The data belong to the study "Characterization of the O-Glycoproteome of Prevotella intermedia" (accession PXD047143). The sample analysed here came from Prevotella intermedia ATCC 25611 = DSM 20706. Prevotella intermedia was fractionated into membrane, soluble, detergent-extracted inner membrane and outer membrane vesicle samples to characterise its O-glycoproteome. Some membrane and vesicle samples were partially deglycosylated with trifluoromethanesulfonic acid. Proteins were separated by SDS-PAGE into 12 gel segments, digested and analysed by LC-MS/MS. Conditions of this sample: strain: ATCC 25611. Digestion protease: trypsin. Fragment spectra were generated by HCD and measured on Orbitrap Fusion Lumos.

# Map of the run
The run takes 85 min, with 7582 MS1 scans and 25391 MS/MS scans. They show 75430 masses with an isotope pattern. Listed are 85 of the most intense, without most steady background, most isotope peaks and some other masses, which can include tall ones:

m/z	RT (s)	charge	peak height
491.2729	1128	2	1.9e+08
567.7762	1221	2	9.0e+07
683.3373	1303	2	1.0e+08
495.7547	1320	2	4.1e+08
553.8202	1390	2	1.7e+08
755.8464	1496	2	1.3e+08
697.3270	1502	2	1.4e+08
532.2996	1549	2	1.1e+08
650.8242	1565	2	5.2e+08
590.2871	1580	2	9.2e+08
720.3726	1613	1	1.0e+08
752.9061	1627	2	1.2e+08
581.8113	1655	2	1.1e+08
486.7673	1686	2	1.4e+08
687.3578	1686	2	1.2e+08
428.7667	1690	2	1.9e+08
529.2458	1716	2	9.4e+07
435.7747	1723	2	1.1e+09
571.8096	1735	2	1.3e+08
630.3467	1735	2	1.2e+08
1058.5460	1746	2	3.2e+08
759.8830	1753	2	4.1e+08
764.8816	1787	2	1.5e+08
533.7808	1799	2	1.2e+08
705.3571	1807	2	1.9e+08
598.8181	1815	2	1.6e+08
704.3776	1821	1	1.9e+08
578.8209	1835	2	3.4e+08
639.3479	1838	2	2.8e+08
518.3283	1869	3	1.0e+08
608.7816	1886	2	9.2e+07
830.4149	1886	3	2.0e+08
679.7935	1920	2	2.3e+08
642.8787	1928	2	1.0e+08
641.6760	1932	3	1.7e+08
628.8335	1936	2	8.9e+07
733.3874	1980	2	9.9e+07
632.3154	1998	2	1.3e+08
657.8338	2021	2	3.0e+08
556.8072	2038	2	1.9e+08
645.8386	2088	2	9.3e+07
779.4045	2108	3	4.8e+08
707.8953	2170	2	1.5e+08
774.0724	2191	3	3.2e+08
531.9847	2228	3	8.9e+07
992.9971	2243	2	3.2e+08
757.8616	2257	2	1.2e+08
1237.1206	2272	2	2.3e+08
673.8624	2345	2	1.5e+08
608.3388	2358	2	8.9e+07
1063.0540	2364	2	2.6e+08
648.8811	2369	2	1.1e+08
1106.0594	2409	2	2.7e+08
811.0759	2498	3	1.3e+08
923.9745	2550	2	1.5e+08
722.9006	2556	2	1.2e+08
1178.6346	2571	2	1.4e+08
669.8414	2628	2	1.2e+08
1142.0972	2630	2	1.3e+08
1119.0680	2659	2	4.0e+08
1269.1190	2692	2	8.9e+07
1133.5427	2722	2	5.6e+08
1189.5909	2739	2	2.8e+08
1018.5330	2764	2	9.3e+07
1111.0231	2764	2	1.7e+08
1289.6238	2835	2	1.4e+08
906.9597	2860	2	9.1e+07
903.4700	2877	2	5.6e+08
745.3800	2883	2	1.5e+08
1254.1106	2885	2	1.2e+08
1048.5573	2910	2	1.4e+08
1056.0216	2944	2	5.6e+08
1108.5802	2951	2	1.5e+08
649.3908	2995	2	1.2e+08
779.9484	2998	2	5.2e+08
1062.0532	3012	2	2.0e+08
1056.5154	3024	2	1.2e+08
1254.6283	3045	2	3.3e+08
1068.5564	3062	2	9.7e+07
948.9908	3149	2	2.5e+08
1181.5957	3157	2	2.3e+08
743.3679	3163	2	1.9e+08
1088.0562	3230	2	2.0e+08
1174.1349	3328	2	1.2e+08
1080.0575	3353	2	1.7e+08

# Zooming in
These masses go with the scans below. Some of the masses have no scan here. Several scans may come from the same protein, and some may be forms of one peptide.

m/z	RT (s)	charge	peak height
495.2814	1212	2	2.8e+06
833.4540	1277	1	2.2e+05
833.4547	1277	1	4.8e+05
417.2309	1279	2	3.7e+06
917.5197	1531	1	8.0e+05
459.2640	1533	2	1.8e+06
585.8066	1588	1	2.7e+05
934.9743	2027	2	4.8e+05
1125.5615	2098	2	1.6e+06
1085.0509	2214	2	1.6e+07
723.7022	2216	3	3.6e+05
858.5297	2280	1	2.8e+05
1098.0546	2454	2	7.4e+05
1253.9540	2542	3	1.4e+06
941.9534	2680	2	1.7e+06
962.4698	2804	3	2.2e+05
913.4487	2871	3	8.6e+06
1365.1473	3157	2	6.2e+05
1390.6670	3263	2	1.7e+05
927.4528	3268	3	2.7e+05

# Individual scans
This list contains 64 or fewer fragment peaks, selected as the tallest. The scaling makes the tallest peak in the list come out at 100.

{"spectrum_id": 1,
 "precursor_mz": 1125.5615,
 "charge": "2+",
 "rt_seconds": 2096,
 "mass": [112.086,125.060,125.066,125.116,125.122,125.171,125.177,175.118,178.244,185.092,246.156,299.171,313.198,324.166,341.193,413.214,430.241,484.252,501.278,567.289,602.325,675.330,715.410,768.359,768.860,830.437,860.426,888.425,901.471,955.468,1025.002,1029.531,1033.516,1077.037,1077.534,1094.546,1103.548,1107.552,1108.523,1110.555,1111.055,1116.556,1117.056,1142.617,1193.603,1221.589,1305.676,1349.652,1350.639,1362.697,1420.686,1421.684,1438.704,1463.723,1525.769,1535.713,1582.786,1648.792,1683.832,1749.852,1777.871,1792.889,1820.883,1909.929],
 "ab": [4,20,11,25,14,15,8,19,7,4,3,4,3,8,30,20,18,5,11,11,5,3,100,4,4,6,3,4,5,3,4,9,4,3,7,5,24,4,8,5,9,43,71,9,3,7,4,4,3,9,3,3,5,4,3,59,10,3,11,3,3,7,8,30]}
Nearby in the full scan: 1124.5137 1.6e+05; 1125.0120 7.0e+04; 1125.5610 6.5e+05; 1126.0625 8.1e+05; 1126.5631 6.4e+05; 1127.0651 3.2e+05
Match: PSRPETGYGYIQADLTAPSAR
Match probability: 0.99
From: mannose-1-phosphate guanylyltransferase (CTM46_07040, A0A2A6EKR0)
Identified fragments:
| m/z | ion |
|---|---|
| 715.410 | y7 |
| 1117.056 | precursor-NH3++ |
| 1535.713 | b14 |
| 1116.556 | precursor-H2O++ |
| 341.193 | b3 |
| 1909.929 | y18 |
| 413.214 | y4-NH3 |
| 175.118 | y1 |
| 430.241 | y4 |
| 567.289 | b5 |
| 1683.832 | y16 |
| 501.278 | y5 |
| 1582.786 | y15 |
| 1029.531 | y10 |
| 1362.697 | y13 |
| 1142.617 | y11 |
| 1820.883 | b17 |
| 324.166 | b3-NH3 |
| 1077.534 | y20++ isotope |
| 1221.589 | b11 |
| 1792.889 | a17 |
| 830.437 | y8 |
| 901.471 | y9 |
| 602.325 | y6 |
| 484.252 | y5-NH3 |
| 768.860 | b14++ isotope |
| 768.359 | b14++ |
| 1349.652 | b12 |
| 888.425 | b8 |
| 1025.002 | y19-NH3++ |
| 112.086 | immonium R-NH3 |
| 1305.676 | y12 |
| 1033.516 | y19++ |
| 185.092 | b2 |
| 1077.037 | y20++ |
| 1749.852 | b16 |
| 955.468 | y18++ |
| 1525.769 | y14 |
| 313.198 | a3 |
| 1421.684 | b13 isotope |
| 1420.686 | b13 |
| 246.156 | y2 |
| 675.330 | b12++ |
| 1193.603 | a11 |
| 1648.792 | b15 |
| 860.426 | a8 |

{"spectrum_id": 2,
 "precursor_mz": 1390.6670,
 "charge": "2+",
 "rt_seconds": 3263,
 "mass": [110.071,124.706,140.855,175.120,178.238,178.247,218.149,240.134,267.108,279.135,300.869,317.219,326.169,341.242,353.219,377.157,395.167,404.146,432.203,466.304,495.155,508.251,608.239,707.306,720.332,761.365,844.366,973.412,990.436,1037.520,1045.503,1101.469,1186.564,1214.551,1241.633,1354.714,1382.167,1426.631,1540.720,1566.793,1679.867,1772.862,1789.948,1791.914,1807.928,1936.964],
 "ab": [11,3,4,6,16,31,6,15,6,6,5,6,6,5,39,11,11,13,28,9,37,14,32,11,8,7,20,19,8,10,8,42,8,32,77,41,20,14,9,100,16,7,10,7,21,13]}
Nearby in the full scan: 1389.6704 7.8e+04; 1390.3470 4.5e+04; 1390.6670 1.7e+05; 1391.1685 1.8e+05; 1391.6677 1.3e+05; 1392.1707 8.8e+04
Match: [Acetyl]-YC[Carbamidomethyl]ELVHEQLPDIPVGNILSEPC[Carbamidomethyl]R
Match probability: 0.90
From: mannose-1-phosphate guanylyltransferase (CTM46_07040, A0A2A6EKR0)
Identified fragments:
| m/z | ion |
|---|---|
| 1566.793 | y14 |
| 1241.633 | y11 |
| 1101.469 | b8 |
| 1354.714 | y12 |
| 495.155 | b3 |
| 1214.551 | b9 |
| 608.239 | b4 |
| 432.203 | y3 |
| 1807.928 | y16 |
| 1382.167 | precursor-NH3++ |
| 844.366 | b6 |
| 973.412 | b7 |
| 1679.867 | y15 |
| 1426.631 | b11 |
| 508.251 | internal-HEQL |
| 1936.964 | y17 |
| 110.071 | immonium H |
| 395.167 | internal-HEQ |
| 707.306 | b5 |
| 377.157 | internal-HEQ-H2O |
| 1037.520 | y18++ |
| 1186.564 | a9 |
| 1045.503 | y9 |
| 761.365 | y6 |
| 267.108 | internal-HE |
| 175.120 | y1 |
| 326.169 | internal-LPD |

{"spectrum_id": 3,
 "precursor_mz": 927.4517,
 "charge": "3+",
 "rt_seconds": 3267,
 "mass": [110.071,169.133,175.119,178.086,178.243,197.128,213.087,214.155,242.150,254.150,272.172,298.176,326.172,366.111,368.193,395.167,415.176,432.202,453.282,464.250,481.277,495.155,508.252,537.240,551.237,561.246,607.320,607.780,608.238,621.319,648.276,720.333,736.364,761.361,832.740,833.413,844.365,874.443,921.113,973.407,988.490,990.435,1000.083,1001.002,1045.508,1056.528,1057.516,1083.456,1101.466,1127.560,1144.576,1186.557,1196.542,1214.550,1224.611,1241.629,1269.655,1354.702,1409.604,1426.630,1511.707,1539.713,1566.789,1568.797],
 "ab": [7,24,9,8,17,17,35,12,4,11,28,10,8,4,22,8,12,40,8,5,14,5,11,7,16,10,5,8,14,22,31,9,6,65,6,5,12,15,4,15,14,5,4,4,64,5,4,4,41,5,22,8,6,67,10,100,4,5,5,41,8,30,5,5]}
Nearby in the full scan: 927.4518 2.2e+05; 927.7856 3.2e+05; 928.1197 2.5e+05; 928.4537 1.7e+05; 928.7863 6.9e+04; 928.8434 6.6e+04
Same neutral mass as scan 2, in a different charge state and at about the same time. The peaks in common include that scan's b11, y1, y3, y6, y9, y11, y12 and y14.
Match: [Acetyl]-YC[Carbamidomethyl]ELVHEQLPDIPVGNILSEPC[Carbamidomethyl]R
Match probability: 0.85
From: mannose-1-phosphate guanylyltransferase (CTM46_07040, A0A2A6EKR0)
Identified fragments:
| m/z | ion |
|---|---|
| 1241.629 | y11 |
| 1214.550 | b9 |
| 761.361 | y6 |
| 1045.508 | y9 |
| 1426.630 | b11 |
| 1101.466 | b8 |
| 432.202 | y3 |
| 213.087 | internal-PD |
| 648.276 | y5 |
| 1539.713 | b12 |
| 169.133 | internal-PV-CO |
| 368.193 | internal-PVGN |
| 1144.576 | y10 |
| 621.319 | y11++ |
| 197.128 | internal-PV |
| 551.237 | b8++ |
| 973.407 | b7 |
| 874.443 | y7 |
| 481.277 | internal-PVGNI |
| 608.238 | b4 |
| 988.490 | y8 |
| 415.176 | y3-NH3 |
| 844.365 | b6 |
| 214.155 | internal-QL-CO |
| 508.252 | internal-HEQL |
| 254.150 | internal-PVG |
| 1224.611 | y11-NH3 |
| 561.246 | y4 |
| 175.119 | y1 |
| 607.780 | b9++ |
| 326.172 | internal-LPD |
| 178.086 | a1 |
| 395.167 | internal-HEQ |
| 1186.557 | a9 |
| 110.071 | immonium H |
| 1196.542 | b9-H2O |
| 1354.702 | y12 |
| 1127.560 | y10-NH3 |
| 1409.604 | b11-NH3 |
| 495.155 | b3 |
| 1566.789 | y14 |
| 366.111 | b2 |
| 242.150 | internal-QL |
| 1083.456 | b8-H2O |

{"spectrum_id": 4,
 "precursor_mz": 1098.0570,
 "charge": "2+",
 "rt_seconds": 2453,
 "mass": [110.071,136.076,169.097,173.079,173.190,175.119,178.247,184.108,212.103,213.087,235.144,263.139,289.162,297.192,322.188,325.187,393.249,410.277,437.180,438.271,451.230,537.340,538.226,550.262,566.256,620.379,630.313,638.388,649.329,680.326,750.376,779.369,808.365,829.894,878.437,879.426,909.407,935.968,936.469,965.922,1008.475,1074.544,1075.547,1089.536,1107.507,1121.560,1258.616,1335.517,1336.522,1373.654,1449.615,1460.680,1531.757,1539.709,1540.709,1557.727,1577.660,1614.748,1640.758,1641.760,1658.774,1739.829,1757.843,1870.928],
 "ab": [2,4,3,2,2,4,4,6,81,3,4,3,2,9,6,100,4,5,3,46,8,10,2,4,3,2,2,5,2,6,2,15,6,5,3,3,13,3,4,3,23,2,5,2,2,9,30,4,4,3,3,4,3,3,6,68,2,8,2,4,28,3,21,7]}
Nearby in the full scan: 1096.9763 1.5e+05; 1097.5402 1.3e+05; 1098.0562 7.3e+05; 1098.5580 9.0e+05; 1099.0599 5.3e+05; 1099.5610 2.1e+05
Match: [Delta:H(2)C(2)]-ANIIVTPSDHIVTNQDEFR
Match probability: 0.90
From: mannose-1-phosphate guanylyltransferase (CTM46_07040, A0A2A6EKR0)
Identified fragments:
| m/z | ion |
|---|---|
| 325.187 | b3 |
| 212.103 | b2 |
| 1557.727 | y13 |
| 438.271 | b4 |
| 1258.616 | y10 |
| 1658.774 | y14 |
| 1008.475 | y8 |
| 1757.843 | y15 |
| 779.369 | y13++ |
| 909.407 | y7 |
| 537.340 | b5 |
| 297.192 | a3 |
| 1121.560 | y9 |
| 451.230 | y3 |
| 1870.928 | y16 |
| 1540.709 | y13-NH3 |
| 808.365 | y6 |
| 322.188 | y2 |
| 184.108 | a2 |
| 829.894 | y14++ |
| 410.277 | a4 |
| 638.388 | b6 |
| 175.119 | y1 |
| 1460.680 | y12 |
| 1641.760 | y14-NH3 |
| 936.469 | y16++ isotope |
| 550.262 | internal-PSDHI |
| 879.426 | y15++ |
| 1539.709 | y13-H2O |
| 1739.829 | y15-H2O |
| 437.180 | internal-PSDH |
| 935.968 | y16++ |
| 566.256 | y4 |
| 1373.654 | y11 |
| 1640.758 | y14-H2O |
| 1089.536 | precursor-NH3++ |
| 110.071 | immonium H |
| 649.329 | internal-PSDHIV |
| 620.379 | b6-H2O |

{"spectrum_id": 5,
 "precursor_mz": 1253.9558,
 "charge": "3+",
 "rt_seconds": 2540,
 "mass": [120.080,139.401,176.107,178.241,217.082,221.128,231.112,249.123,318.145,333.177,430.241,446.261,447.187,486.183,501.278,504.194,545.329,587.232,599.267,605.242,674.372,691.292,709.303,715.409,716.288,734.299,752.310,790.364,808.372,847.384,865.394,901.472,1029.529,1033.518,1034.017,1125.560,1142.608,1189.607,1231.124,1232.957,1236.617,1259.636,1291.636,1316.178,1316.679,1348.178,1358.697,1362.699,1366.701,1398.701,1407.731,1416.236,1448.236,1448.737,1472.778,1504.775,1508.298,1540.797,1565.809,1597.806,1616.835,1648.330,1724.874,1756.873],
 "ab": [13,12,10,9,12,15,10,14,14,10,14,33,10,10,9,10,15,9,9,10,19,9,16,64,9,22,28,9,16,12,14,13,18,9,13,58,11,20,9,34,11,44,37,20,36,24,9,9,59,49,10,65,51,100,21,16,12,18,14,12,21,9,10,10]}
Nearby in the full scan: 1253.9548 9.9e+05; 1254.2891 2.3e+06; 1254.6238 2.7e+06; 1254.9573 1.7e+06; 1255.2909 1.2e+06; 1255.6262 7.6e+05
Against scan 1, the neutral mass is about 1509.74 Da heavier. The peaks in common include scan 1's y4, y5, y7, y9, y10, y11, y13 and y19++.
Match: FTSETDAIVTLGM[Oxidation]KPSRPETGYGYIQADLTAPSAR
Match probability: 0.99
From: mannose-1-phosphate guanylyltransferase (CTM46_07040, A0A2A6EKR0)
Identified fragments:
| m/z | ion |
|---|---|
| 1448.737 | y27++ isotope |
| 1416.236 | y27-CH4SO++ |
| 715.409 | y7 |
| 1366.701 | y26-CH4SO++ |
| 1125.560 | y21++ |
| 1448.236 | y27++ |
| 1398.701 | y26++ |
| 1259.636 | y24-CH4SO++ |
| 1291.636 | y24++ |
| 1316.679 | y25-CH4SO++ isotope |
| 752.310 | b7 |
| 1348.178 | y25++ |
| 734.299 | b7-H2O |
| 1472.778 | y28-CH4SO++ |
| 1189.607 | y22++ |
| 1316.178 | y25-CH4SO++ |
| 1029.529 | y10 |
| 1504.775 | y28++ |
| 221.128 | a2 |
| 865.394 | b8 |
| 430.241 | y4 |
| 1565.809 | y30-CH4SO++ |
| 318.145 | b3-H2O |
| 249.123 | b2 |
| 120.080 | immonium F |
| 901.472 | y9 |
| 1034.017 | y19++ isotope |
| 1597.806 | y30++ |
| 217.082 | internal-SE |
| 847.384 | b8-H2O |
| 1142.608 | y11 |
| 447.187 | b4-H2O |
| 231.112 | b2-H2O |
| 1362.699 | y13 |
| 1648.330 | y31++ |
| 501.278 | y5 |
| 1033.518 | y19++ |

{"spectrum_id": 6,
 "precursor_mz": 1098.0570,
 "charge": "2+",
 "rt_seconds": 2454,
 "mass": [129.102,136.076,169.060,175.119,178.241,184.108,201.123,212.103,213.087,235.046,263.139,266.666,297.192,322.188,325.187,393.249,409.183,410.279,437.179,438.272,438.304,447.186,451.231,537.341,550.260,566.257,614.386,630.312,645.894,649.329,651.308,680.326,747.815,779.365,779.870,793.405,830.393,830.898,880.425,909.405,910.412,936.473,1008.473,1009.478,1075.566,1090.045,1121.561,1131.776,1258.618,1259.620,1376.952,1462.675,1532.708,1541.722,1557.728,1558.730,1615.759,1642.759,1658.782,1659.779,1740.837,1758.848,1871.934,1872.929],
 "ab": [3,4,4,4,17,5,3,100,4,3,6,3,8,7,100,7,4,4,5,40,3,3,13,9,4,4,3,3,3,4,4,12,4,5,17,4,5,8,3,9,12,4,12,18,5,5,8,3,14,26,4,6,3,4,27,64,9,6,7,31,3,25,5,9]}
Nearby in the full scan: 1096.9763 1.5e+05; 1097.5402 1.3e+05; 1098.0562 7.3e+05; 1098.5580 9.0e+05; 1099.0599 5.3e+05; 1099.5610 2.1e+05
The same precursor as scan 4 and at about the same time. Shared peaks include that scan's y4, y7, y8, y9, y10, y13, y13++ and y14.
Match: [Delta:H(2)C(2)]-ANIIVTPSDHIVTNQDEFR
Match probability: 0.90
From: mannose-1-phosphate guanylyltransferase (CTM46_07040, A0A2A6EKR0)
Identified fragments:
| m/z | ion |
|---|---|
| 212.103 | b2 |
| 325.187 | b3 |
| 438.272 | b4 |
| 1557.728 | y13 |
| 1258.618 | y10 |
| 451.231 | y3 |
| 1008.473 | y8 |
| 909.405 | y7 |
| 537.341 | b5 |
| 1121.561 | y9 |
| 297.192 | a3 |
| 322.188 | y2 |
| 1658.782 | y14 |
| 779.365 | y13++ |
| 184.108 | a2 |
| 437.179 | internal-PSDH |
| 175.119 | y1 |
| 566.257 | y4 |
| 649.329 | internal-PSDHIV |
| 550.260 | internal-PSDHI |
| 410.279 | a4 |
| 201.123 | internal-VT |

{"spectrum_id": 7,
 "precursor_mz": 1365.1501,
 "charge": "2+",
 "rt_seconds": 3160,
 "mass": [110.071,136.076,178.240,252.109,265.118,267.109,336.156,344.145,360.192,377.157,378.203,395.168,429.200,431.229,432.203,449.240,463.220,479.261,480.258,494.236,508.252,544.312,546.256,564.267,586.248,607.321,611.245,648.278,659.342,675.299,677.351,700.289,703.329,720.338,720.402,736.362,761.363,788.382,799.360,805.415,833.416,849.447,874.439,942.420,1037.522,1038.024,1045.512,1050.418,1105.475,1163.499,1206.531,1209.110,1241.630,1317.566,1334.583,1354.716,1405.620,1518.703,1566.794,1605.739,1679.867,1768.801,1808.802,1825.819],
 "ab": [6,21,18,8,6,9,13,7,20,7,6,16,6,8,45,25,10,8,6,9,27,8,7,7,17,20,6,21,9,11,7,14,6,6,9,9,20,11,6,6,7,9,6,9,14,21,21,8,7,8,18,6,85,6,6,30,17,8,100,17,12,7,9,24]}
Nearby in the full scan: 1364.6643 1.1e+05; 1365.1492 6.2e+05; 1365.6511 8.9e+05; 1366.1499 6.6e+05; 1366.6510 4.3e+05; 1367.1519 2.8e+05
Match: YC[Trioxidation]ELVHEQLPDIPVGNILSEPC[Carbamidomethyl]R
Match probability: 0.35
From: mannose-1-phosphate guanylyltransferase (CTM46_07040, A0A2A6EKR0), if the peptide is right
Identified fragments:
| m/z | ion |
|---|---|
| 1566.794 | y14 |
| 1241.630 | y11 |
| 432.203 | y3 |
| 1354.716 | y12 |
| 508.252 | internal-HEQL |
| 1045.512 | y9 |
| 1038.024 | y18++ isotope |
| 648.278 | y5 |
| 136.076 | immonium Y |
| 761.363 | y6 |
| 395.168 | internal-HEQ |
| 1037.522 | y18++ |
| 1679.867 | y15 |
| 494.236 | internal-VHEQ |
| 267.109 | internal-HE |
| 1050.418 | b8 |
| 1163.499 | b9 |
| 479.261 | internal-ELVH |
| 377.157 | internal-HEQ-H2O |
| 110.071 | immonium H |
| 874.439 | y7 |

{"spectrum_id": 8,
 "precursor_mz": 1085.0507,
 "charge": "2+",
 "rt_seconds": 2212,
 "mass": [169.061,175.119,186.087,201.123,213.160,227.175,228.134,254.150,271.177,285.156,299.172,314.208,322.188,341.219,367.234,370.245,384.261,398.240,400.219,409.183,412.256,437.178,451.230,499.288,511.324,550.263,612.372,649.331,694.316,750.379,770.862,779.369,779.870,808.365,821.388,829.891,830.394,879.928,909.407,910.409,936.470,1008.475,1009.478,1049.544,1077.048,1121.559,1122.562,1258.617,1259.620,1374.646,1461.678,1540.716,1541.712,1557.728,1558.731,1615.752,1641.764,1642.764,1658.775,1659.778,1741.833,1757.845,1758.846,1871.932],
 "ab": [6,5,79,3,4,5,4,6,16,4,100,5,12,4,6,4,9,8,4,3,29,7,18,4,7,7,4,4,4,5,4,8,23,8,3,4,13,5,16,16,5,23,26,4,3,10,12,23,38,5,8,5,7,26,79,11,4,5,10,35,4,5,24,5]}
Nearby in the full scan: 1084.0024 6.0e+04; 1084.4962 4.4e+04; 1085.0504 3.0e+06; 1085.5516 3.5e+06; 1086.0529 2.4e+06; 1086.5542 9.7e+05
Relative to scan 4, this peptide measures about 26.01 Da lighter. Shared peaks include that scan's y8, y9, y10, y13, y13++, y14, y14++ and y15. Shifted by that mass: scan 4's b2 to 186.087, b3 to 299.172, b4 to 412.256, b5 to 511.324, b6 to 612.372.
Match: ANIIVTPSDHIVTNQDEFR
Match probability: 0.99
From: mannose-1-phosphate guanylyltransferase (CTM46_07040, A0A2A6EKR0)
Identified fragments:
| m/z | ion |
|---|---|
| 299.172 | b3 |
| 186.087 | b2 |
| 412.256 | b4 |
| 1557.728 | y13 |
| 1009.478 | y8 isotope |
| 1008.475 | y8 |
| 1258.617 | y10 |
| 451.230 | y3 |
| 910.409 | y7 isotope |
| 909.407 | y7 |
| 271.177 | a3 |
| 1122.562 | y9 isotope |
| 322.188 | y2 |
| 1658.775 | y14 |
| 1121.559 | y9 |
| 384.261 | a4 |
| 808.365 | y6 |
| 779.369 | y13++ |
| 437.178 | internal-PSDH |
| 511.324 | b5 |
| 550.263 | internal-PSDHI |
| 1541.712 | y13-NH3 isotope |
| 169.061 | b2-NH3 |
| 1540.716 | y13-NH3 |
| 175.119 | y1 |
| 1642.764 | y14-NH3 isotope |
| 1757.845 | y15 |
| 227.175 | internal-II |
| 314.208 | internal-IVT |
| 228.134 | internal-NI |
| 612.372 | b6 |
| 341.219 | internal-NII |
| 829.891 | y14++ |
| 213.160 | internal-IV |
| 649.331 | internal-PSDHIV |
| 1641.764 | y14-NH3 |
| 770.862 | y13-NH3++ |
| 694.316 | y5 |
| 201.123 | internal-VT |

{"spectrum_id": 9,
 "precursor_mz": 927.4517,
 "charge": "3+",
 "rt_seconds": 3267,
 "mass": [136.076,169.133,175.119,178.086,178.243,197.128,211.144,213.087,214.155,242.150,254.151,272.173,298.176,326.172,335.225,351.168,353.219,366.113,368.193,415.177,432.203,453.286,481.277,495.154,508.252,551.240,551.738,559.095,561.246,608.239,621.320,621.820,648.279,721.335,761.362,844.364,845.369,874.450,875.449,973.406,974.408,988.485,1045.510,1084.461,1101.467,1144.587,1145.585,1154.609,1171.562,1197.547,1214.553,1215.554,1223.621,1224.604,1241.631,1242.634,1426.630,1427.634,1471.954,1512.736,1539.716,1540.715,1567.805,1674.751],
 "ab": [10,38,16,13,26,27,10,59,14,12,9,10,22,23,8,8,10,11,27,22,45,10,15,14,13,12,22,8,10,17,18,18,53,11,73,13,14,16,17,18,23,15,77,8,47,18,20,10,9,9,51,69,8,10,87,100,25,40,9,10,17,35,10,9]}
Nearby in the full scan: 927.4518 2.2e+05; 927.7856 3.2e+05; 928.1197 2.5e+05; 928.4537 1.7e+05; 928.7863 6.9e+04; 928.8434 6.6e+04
Same precursor as scan 3 and at about the same time. Shared peaks include scan 3's y5, y6, y7, y8, y9, y10, y11 and y11++.
Match: [Acetyl]-YC[Carbamidomethyl]ELVHEQLPDIPVGNILSEPC[Carbamidomethyl]R
Match probability: 0.85
From: mannose-1-phosphate guanylyltransferase (CTM46_07040, A0A2A6EKR0)
Identified fragments:
| m/z | ion |
|---|---|
| 1242.634 | y11 isotope |
| 1241.631 | y11 |
| 1045.510 | y9 |
| 761.362 | y6 |
| 1215.554 | b9 isotope |
| 213.087 | internal-PD |
| 648.279 | y5 |
| 1214.553 | b9 |
| 1101.467 | b8 |
| 432.203 | y3 |
| 1427.634 | b11 isotope |
| 169.133 | internal-PV-CO |
| 368.193 | internal-PVGN |
| 197.128 | internal-PV |
| 1426.630 | b11 |
| 326.172 | internal-LPD |
| 415.177 | y3-NH3 |
| 1145.585 | y10 isotope |
| 621.820 | y11++ isotope |
| 1144.587 | y10 |
| 973.406 | b7 |
| 621.320 | y11++ |
| 875.449 | y7 isotope |
| 608.239 | b4 |
| 1539.716 | b12 |
| 175.119 | y1 |
| 874.450 | y7 |
| 481.277 | internal-PVGNI |
| 988.485 | y8 |
| 845.369 | b6 isotope |
| 214.155 | internal-QL-CO |
| 495.154 | b3 |
| 844.364 | b6 |
| 508.252 | internal-HEQL |
| 178.086 | a1 |
| 551.240 | b8++ |
| 242.150 | internal-QL |
| 366.113 | b2 |
| 136.076 | immonium Y |
| 211.144 | internal-LP |
| 561.246 | y4 |
| 1224.604 | y11-NH3 |
| 254.151 | internal-PVG |

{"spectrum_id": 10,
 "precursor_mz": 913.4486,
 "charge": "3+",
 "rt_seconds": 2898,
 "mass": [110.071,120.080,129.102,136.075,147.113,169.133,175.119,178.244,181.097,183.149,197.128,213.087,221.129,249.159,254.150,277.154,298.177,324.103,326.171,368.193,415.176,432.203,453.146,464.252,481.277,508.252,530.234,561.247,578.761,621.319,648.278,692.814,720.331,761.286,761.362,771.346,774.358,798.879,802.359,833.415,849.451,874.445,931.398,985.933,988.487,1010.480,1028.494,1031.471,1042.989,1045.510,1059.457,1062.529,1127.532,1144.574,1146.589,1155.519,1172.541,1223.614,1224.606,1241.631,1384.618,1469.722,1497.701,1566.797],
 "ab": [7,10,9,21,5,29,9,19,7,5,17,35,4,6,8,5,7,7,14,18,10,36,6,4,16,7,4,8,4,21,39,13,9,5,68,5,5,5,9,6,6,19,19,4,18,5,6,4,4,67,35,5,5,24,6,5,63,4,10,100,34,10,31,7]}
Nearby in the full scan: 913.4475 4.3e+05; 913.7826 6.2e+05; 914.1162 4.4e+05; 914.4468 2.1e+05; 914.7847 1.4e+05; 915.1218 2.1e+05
Against scan 2, this peptide measures about 42.00 Da lighter. The peaks in common include that scan's y1, y3, y6, y9, y11 and y14. Moved by the same mass: scan 2's b6 to 802.359, b7 to 931.398, b8 to 1059.457, b9 to 1172.541, b11 to 1384.618.
Match: YC[Carbamidomethyl]ELVHEQLPDIPVGNILSEPC[Carbamidomethyl]R
Match probability: 0.99
From: mannose-1-phosphate guanylyltransferase (CTM46_07040, A0A2A6EKR0)
Identified fragments:
| m/z | ion |
|---|---|
| 1241.631 | y11 |
| 761.362 | y6 |
| 1045.510 | y9 |
| 1172.541 | b9 |
| 648.278 | y5 |
| 432.203 | y3 |
| 213.087 | internal-PD |
| 1059.457 | b8 |
| 1384.618 | b11 |
| 1497.701 | b12 |
| 169.133 | internal-PV-CO |
| 1144.574 | y10 |
| 136.075 | immonium Y |
| 621.319 | y11++ |
| 874.445 | y7 |
| 931.398 | b7 |
| 988.487 | y8 |
| 368.193 | internal-PVGN |
| 197.128 | internal-PV |
| 481.277 | internal-PVGNI |
| 326.171 | internal-LPD |
| 692.814 | b11++ |
| 415.176 | y3-NH3 |
| 1224.606 | y11-NH3 |
| 802.359 | b6 |
| 175.119 | y1 |
| 561.247 | y4 |
| 254.150 | internal-PVG |
| 110.071 | immonium H |
| 1566.797 | y14 |
| 324.103 | b2 |
| 508.252 | internal-HEQL |
| 453.146 | b3 |
| 774.358 | a6 |
| 1155.519 | b9-NH3 |
| 1223.614 | y11-H2O |
| 530.234 | b8++ |

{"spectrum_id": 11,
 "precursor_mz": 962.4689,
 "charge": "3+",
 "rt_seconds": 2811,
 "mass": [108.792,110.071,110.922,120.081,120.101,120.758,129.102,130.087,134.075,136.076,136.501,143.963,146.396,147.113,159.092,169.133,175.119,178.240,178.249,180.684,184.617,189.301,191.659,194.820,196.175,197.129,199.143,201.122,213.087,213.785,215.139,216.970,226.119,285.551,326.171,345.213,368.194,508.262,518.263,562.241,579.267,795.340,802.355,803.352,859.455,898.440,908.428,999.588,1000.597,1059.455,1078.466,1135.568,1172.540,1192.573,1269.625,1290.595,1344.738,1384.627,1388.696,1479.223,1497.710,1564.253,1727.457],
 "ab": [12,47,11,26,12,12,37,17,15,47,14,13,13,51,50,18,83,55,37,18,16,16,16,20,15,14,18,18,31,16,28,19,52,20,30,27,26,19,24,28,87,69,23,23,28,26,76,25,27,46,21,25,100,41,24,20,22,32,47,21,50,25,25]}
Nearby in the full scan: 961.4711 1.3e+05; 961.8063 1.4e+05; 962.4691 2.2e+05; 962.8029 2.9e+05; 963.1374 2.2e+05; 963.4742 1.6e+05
Match: YC[Carbamidomethyl]ELVHEQLPDIPVGNILSEPC[Trioxidation]RR
Match probability: 0.40
From: mannose-1-phosphate guanylyltransferase (CTM46_07040, A0A2A6EKR0), if the peptide is right
Identified fragments:
| m/z | ion |
|---|---|
| 1172.540 | b9 |
| 579.267 | y4 |
| 175.119 | y1 |
| 908.428 | y7 |
| 795.340 | y6 |
| 1497.710 | b12 |
| 1388.696 | y12 |
| 136.076 | immonium Y |
| 110.071 | immonium H |
| 1059.455 | b8 |
| 1192.573 | y10 |
| 1384.627 | b11 |
| 213.087 | internal-PD |
| 326.171 | internal-LPD |
| 562.241 | y4-NH3 |
| 368.194 | internal-PVGN |
| 803.352 | b6 isotope |
| 802.355 | b6 |
| 201.122 | internal-LS |
| 169.133 | internal-PV-CO |
| 197.129 | internal-PV |

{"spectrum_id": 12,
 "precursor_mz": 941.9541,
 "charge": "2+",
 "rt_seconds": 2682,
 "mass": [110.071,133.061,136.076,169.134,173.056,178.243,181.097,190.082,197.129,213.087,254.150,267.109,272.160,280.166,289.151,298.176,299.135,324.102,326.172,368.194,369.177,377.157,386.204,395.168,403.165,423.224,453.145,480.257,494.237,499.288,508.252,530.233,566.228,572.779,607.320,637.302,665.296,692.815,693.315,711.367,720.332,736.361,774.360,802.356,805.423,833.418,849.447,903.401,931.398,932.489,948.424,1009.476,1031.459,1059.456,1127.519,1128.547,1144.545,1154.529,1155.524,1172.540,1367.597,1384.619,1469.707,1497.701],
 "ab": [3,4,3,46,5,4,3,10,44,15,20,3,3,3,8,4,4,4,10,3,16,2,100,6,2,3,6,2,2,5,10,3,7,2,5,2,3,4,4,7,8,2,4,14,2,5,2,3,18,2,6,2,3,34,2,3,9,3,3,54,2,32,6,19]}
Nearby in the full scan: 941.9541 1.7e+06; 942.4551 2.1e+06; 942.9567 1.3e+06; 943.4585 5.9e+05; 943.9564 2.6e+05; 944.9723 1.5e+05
Compared with scan 10, the neutral mass is about 855.43 Da lighter. Recurring here: that scan's b6, b7, b8, b8++, b9, b11, b11++ and b12. Shifted by that mass: scan 10's y8 to 133.061 (y1 here), y9 to 190.082 (y2 here), y10 to 289.151 (y3 here), y11 to 386.204 (y4 here), y14 to 711.367 (y7 here).
Match: YC[Carbamidomethyl]ELVHEQLPDIPVGN
Match probability: 0.99
From: mannose-1-phosphate guanylyltransferase (CTM46_07040, A0A2A6EKR0)
Identified fragments:
| m/z | ion |
|---|---|
| 386.204 | y4 |
| 1172.540 | b9 |
| 169.134 | internal-PV-CO |
| 197.129 | internal-PV |
| 1059.456 | b8 |
| 1384.619 | b11 |
| 254.150 | internal-PVG |
| 1497.701 | b12 |
| 931.398 | b7 |
| 369.177 | y4-NH3 |
| 213.087 | internal-PD |
| 802.356 | b6 |
| 508.252 | internal-HEQL |
| 190.082 | y2 |
| 326.172 | internal-LPD |
| 1144.545 | a9 |
| 289.151 | y3 |
| 711.367 | y7 |
| 566.228 | b4 |
| 453.145 | b3 |
| 395.168 | internal-HEQ |
| 1469.707 | a12 |
| 173.056 | y2-NH3 |
| 499.288 | y5 |
| 774.360 | a6 |
| 324.102 | b2 |
| 693.315 | b11++ isotope |
| 692.815 | b11++ |
| 133.061 | y1 |
| 1031.459 | a8 |
| 136.076 | immonium Y |
| 665.296 | b5 |
| 1155.524 | b9-NH3 |
| 368.194 | y4-H2O |
| 267.109 | internal-HE |
| 903.401 | a7 |
| 423.224 | internal-PDIP |
| 110.071 | immonium H |
| 1154.529 | b9-H2O |
| 530.233 | b8++ |
| 1367.597 | b11-NH3 |
| 377.157 | internal-HEQ-H2O |
| 403.165 | internal-C[Carbamidomethyl]EL |
| 637.302 | a5 |
| 494.237 | internal-VHEQ |

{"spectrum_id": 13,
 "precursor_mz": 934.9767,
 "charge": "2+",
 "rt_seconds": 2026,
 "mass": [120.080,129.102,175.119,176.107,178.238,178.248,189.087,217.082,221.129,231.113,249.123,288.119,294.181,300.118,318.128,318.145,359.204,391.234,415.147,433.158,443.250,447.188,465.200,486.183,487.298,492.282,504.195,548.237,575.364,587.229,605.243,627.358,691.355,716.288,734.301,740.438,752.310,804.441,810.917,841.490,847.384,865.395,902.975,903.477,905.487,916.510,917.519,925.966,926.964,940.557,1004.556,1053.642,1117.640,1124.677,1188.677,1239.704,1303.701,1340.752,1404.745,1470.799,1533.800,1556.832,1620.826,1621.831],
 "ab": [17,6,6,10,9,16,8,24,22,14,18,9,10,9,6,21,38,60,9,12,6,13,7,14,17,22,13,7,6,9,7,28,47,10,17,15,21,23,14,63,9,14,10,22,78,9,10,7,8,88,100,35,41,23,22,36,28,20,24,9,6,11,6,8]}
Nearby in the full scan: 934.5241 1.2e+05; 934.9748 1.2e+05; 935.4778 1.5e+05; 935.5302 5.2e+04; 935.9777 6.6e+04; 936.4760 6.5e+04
Relative to scan 5, the neutral mass is about 1890.91 Da lighter. The peaks in common include scan 5's b2, b7 and b8.
Match: FTSETDAIVTLGM[Oxidation]KPSR
Match probability: 0.99
From: mannose-1-phosphate guanylyltransferase (CTM46_07040, A0A2A6EKR0)
Identified fragments:
| m/z | ion |
|---|---|
| 1004.556 | y9 |
| 940.557 | y9-CH4SO |
| 905.487 | y8 |
| 841.490 | y8-CH4SO |
| 691.355 | y6 |
| 1117.640 | y10 |
| 359.204 | y3 |
| 1239.704 | y12-CH4SO |
| 1053.642 | y10-CH4SO |
| 1303.701 | y12 |
| 627.358 | y6-CH4SO |
| 1404.745 | y13 |
| 217.082 | internal-SE |
| 804.441 | y7 |
| 1124.677 | y11-CH4SO |
| 1188.677 | y11 |
| 903.477 | precursor-CH4SO++ isotope |
| 221.129 | a2 |
| 752.310 | b7 |
| 318.145 | b3-H2O |
| 1340.752 | y13-CH4SO |
| 249.123 | b2 |
| 734.301 | b7-H2O |
| 487.298 | y4 |
| 120.080 | immonium F |
| 740.438 | y7-CH4SO |
| 865.395 | b8 |
| 810.917 | y15++ |
| 231.113 | b2-H2O |
| 447.188 | b4-H2O |
| 433.158 | internal-SETD |
| 1556.832 | y15-CH4SO |
| 902.975 | precursor-CH4SO++ |
| 847.384 | b8-H2O |
| 288.119 | internal-TDA |
| 300.118 | internal-TSE-H2O |
| 1621.831 | y15 isotope |
| 189.087 | internal-TS |
| 925.966 | precursor-H2O++ |
| 548.237 | b5-H2O |
| 465.200 | b4 |
| 175.119 | y1 |
| 1533.800 | y14 |
| 1620.826 | y15 |
| 318.128 | internal-TSE |

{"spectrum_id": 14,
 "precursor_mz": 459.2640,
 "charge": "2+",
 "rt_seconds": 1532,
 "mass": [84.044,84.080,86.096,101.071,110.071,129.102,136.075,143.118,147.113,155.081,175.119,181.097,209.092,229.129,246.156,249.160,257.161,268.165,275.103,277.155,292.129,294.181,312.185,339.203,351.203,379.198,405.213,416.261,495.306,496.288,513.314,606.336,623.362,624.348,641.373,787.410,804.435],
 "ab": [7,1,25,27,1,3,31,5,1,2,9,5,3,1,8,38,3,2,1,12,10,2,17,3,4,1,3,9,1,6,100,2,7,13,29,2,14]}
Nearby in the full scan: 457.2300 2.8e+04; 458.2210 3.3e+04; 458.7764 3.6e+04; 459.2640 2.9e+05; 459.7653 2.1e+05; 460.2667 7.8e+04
Match: IYQPGIAR
Match probability: 0.99
From: mannose-1-phosphate guanylyltransferase (CTM46_07040, A0A2A6EKR0)
Identified fragments:
| m/z | ion |
|---|---|
| 513.314 | y5 |
| 249.160 | a2 |
| 136.075 | immonium Y |
| 641.373 | y6 |
| 101.071 | immonium Q |
| 86.096 | immonium L/I |
| 804.435 | y7 |
| 624.348 | y6-NH3 |
| 277.155 | b2 |
| 292.129 | internal-YQ |
| 175.119 | y1 |
| 416.261 | y4 |
| 246.156 | y2 |
| 84.044 | immonium Q-NH3 |
| 496.288 | y5-NH3 |
| 257.161 | y5++ |
| 405.213 | b3 |
| 339.203 | internal-PGIA |
| 268.165 | internal-PGI |
| 155.081 | internal-PG |
| 787.410 | y7-NH3 |
| 229.129 | y2-NH3 |

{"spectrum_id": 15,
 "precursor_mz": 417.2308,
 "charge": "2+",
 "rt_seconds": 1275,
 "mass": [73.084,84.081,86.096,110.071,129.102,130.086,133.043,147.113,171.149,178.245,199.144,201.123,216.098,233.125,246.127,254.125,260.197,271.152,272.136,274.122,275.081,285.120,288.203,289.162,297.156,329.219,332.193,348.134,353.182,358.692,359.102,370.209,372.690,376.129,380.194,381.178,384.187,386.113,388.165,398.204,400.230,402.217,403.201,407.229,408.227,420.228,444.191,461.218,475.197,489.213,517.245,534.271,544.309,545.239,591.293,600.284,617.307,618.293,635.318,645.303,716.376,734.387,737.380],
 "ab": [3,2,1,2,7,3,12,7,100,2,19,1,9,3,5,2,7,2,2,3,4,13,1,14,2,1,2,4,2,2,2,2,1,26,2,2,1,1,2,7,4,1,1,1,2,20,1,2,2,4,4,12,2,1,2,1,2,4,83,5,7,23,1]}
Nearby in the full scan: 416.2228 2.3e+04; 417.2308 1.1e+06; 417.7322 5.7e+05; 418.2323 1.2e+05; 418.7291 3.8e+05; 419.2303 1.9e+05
Match: VVTNC[Carbamidomethyl]LK
Match probability: 0.99
From: mannose-1-phosphate guanylyltransferase (CTM46_07040, A0A2A6EKR0)
Identified fragments:
| m/z | ion |
|---|---|
| 171.149 | a2 |
| 635.318 | y5 |
| 376.129 | internal-TNC[Carbamidomethyl] |
| 734.387 | y6 |
| 420.228 | y3 |
| 199.144 | b2 |
| 133.043 | immonium C(cam) |
| 534.271 | y4 |
| 216.098 | internal-TN |
| 129.102 | y1-H2O |
| 147.113 | y1 |
| 260.197 | y2 |
| 716.376 | y6-H2O |
| 246.127 | internal-C[Carbamidomethyl]L-CO |
| 275.081 | internal-NC[Carbamidomethyl] |
| 517.245 | y4-NH3 |
| 618.293 | y5-NH3 |
| 489.213 | internal-TNC[Carbamidomethyl]L |
| 274.122 | internal-C[Carbamidomethyl]L |
| 130.086 | y1-NH3 |
| 388.165 | internal-NC[Carbamidomethyl]L |
| 475.197 | internal-VTNC[Carbamidomethyl] |
| 84.081 | immonium K-NH3 |
| 617.307 | y5-H2O |
| 358.692 | y6-H2O++ |
| 408.227 | precursor-H2O++ |
| 201.123 | internal-VT |
| 86.096 | immonium L/I |
| 403.201 | y3-NH3 |
| 402.217 | y3-H2O |

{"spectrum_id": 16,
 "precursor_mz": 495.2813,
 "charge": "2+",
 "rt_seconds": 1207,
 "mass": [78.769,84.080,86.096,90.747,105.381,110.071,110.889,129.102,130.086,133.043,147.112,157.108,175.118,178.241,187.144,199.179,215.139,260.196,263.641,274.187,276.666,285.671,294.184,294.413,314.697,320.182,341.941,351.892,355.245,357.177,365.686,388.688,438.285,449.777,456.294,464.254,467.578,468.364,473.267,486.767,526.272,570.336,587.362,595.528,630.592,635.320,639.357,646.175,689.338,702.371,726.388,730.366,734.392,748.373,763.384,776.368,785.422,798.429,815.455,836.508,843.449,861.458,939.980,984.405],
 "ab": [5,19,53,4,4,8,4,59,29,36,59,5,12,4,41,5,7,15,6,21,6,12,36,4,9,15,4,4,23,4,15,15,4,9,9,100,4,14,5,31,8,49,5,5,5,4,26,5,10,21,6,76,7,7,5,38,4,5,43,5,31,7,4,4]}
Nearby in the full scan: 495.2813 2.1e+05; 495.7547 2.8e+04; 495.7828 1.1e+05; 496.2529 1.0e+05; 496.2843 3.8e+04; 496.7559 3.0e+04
Against scan 15, this peptide measures about 156.10 Da heavier. Recurring here: scan 15's y1, y2, y5 and y6. Moved by the same mass: scan 15's b2 to 355.245 (b3 here).
Match: RVVTNC[Carbamidomethyl]LK
Match probability: 0.99
From: mannose-1-phosphate guanylyltransferase (CTM46_07040, A0A2A6EKR0)
Identified fragments:
| m/z | ion |
|---|---|
| 730.366 | b6 |
| 129.102 | y1-H2O |
| 147.112 | y1 |
| 86.096 | immonium L/I |
| 570.336 | b5 |
| 815.455 | a7 |
| 133.043 | immonium C(cam) |
| 843.449 | b7 |
| 486.767 | precursor-NH3++ |
| 130.086 | y1-NH3 |
| 355.245 | b3 |
| 702.371 | a6 |
| 84.080 | immonium K-NH3 |
| 365.686 | b6++ |
| 260.196 | y2 |
| 285.671 | b5++ |
| 456.294 | b4 |
| 734.392 | y6 |
| 276.666 | b5-H2O++ |
| 635.320 | y5 |
| 357.177 | b6-NH3++ |
| 438.285 | b4-H2O |

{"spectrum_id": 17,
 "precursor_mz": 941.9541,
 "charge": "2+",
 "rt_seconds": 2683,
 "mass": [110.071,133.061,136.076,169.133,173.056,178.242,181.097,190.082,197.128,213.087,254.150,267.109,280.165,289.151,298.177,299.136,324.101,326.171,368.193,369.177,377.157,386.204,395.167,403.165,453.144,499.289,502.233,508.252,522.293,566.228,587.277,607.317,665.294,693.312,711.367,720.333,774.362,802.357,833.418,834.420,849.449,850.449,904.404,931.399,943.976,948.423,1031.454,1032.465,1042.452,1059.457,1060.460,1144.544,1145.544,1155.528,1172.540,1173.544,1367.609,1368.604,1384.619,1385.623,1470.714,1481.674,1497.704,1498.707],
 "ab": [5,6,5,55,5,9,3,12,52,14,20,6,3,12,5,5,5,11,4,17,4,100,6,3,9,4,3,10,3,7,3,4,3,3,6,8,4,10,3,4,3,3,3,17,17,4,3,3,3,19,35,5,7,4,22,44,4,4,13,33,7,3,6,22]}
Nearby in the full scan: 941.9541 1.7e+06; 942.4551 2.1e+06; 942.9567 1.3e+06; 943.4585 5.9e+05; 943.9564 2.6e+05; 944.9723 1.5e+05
The same precursor as scan 12 and at about the same time. The peaks in common include scan 12's b11, b12, y1, y2, y3, y4, y5 and y7.
Match: YC[Carbamidomethyl]ELVHEQLPDIPVGN
Match probability: 0.99
From: mannose-1-phosphate guanylyltransferase (CTM46_07040, A0A2A6EKR0)
Identified fragments:
| m/z | ion |
|---|---|
| 386.204 | y4 |
| 1172.540 | b9 |
| 254.150 | internal-PVG |
| 1059.457 | b8 |
| 369.177 | y4-NH3 |
| 931.399 | b7 |
| 1384.619 | b11 |
| 289.151 | y3 |
| 190.082 | y2 |
| 326.171 | internal-LPD |
| 802.357 | b6 |
| 508.252 | internal-HEQL |
| 453.144 | b3 |
| 1145.544 | a9 isotope |
| 566.228 | b4 |
| 395.167 | internal-HEQ |
| 1497.704 | b12 |
| 711.367 | y7 |
| 133.061 | y1 |
| 1144.544 | a9 |
| 136.076 | immonium Y |
| 324.101 | b2 |
| 173.056 | y2-NH3 |
| 110.071 | immonium H |
| 368.193 | y4-H2O |
| 499.289 | y5 |
| 377.157 | internal-HEQ-H2O |
| 774.362 | a6 |
| 665.294 | b5 |
| 403.165 | internal-C[Carbamidomethyl]EL |
| 522.293 | internal-PDIPV |
| 502.233 | internal-C[Carbamidomethyl]ELV |

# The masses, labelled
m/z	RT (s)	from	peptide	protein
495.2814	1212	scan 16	RVVTNC[Carbamidomethyl]LK	mannose-1-phosphate guanylyltransferase (A0A2A6EKR0)
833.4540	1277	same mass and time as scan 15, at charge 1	VVTNC[Carbamidomethyl]LK	mannose-1-phosphate guanylyltransferase (A0A2A6EKR0)
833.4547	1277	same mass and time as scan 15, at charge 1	VVTNC[Carbamidomethyl]LK	mannose-1-phosphate guanylyltransferase (A0A2A6EKR0)
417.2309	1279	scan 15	VVTNC[Carbamidomethyl]LK	mannose-1-phosphate guanylyltransferase (A0A2A6EKR0)
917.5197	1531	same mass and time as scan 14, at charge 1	IYQPGIAR	mannose-1-phosphate guanylyltransferase (A0A2A6EKR0)
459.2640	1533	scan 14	IYQPGIAR	mannose-1-phosphate guanylyltransferase (A0A2A6EKR0)
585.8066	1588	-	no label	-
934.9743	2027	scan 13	FTSETDAIVTLGM[Oxidation]KPSR	mannose-1-phosphate guanylyltransferase (A0A2A6EKR0)
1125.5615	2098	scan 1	PSRPETGYGYIQADLTAPSAR	mannose-1-phosphate guanylyltransferase (A0A2A6EKR0)
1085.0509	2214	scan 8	ANIIVTPSDHIVTNQDEFR	mannose-1-phosphate guanylyltransferase (A0A2A6EKR0)
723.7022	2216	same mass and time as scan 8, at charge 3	ANIIVTPSDHIVTNQDEFR	mannose-1-phosphate guanylyltransferase (A0A2A6EKR0)
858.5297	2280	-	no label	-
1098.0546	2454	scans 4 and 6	[Delta:H(2)C(2)]-ANIIVTPSDHIVTNQDEFR	mannose-1-phosphate guanylyltransferase (A0A2A6EKR0)
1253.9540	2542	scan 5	FTSETDAIVTLGM[Oxidation]KPSRPETGYGYIQADLTAPSAR	mannose-1-phosphate guanylyltransferase (A0A2A6EKR0)
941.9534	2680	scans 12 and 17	YC[Carbamidomethyl]ELVHEQLPDIPVGN	mannose-1-phosphate guanylyltransferase (A0A2A6EKR0)
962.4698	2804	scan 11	YC[Carbamidomethyl]ELVHEQLPDIPVGNILSEPC[Trioxidation]RR (only a guess)	mannose-1-phosphate guanylyltransferase (A0A2A6EKR0), if the peptide is right
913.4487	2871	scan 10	YC[Carbamidomethyl]ELVHEQLPDIPVGNILSEPC[Carbamidomethyl]R	mannose-1-phosphate guanylyltransferase (A0A2A6EKR0)
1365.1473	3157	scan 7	YC[Trioxidation]ELVHEQLPDIPVGNILSEPC[Carbamidomethyl]R (only a guess)	mannose-1-phosphate guanylyltransferase (A0A2A6EKR0), if the peptide is right
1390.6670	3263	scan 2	[Acetyl]-YC[Carbamidomethyl]ELVHEQLPDIPVGNILSEPC[Carbamidomethyl]R	mannose-1-phosphate guanylyltransferase (A0A2A6EKR0)
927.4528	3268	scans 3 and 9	[Acetyl]-YC[Carbamidomethyl]ELVHEQLPDIPVGNILSEPC[Carbamidomethyl]R	mannose-1-phosphate guanylyltransferase (A0A2A6EKR0)

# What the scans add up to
- Scans 1, 2, 3, 4, 5, 6, 8, 9, 10, 12, 13, 14, 15, 16 and 17: 9 peptides of mannose-1-phosphate guanylyltransferase (CTM46_07040, A0A2A6EKR0). These scans cover residues 66-88, 109-170 and 218-225 of its 355 residues. Scans 7 and 11 may belong here too.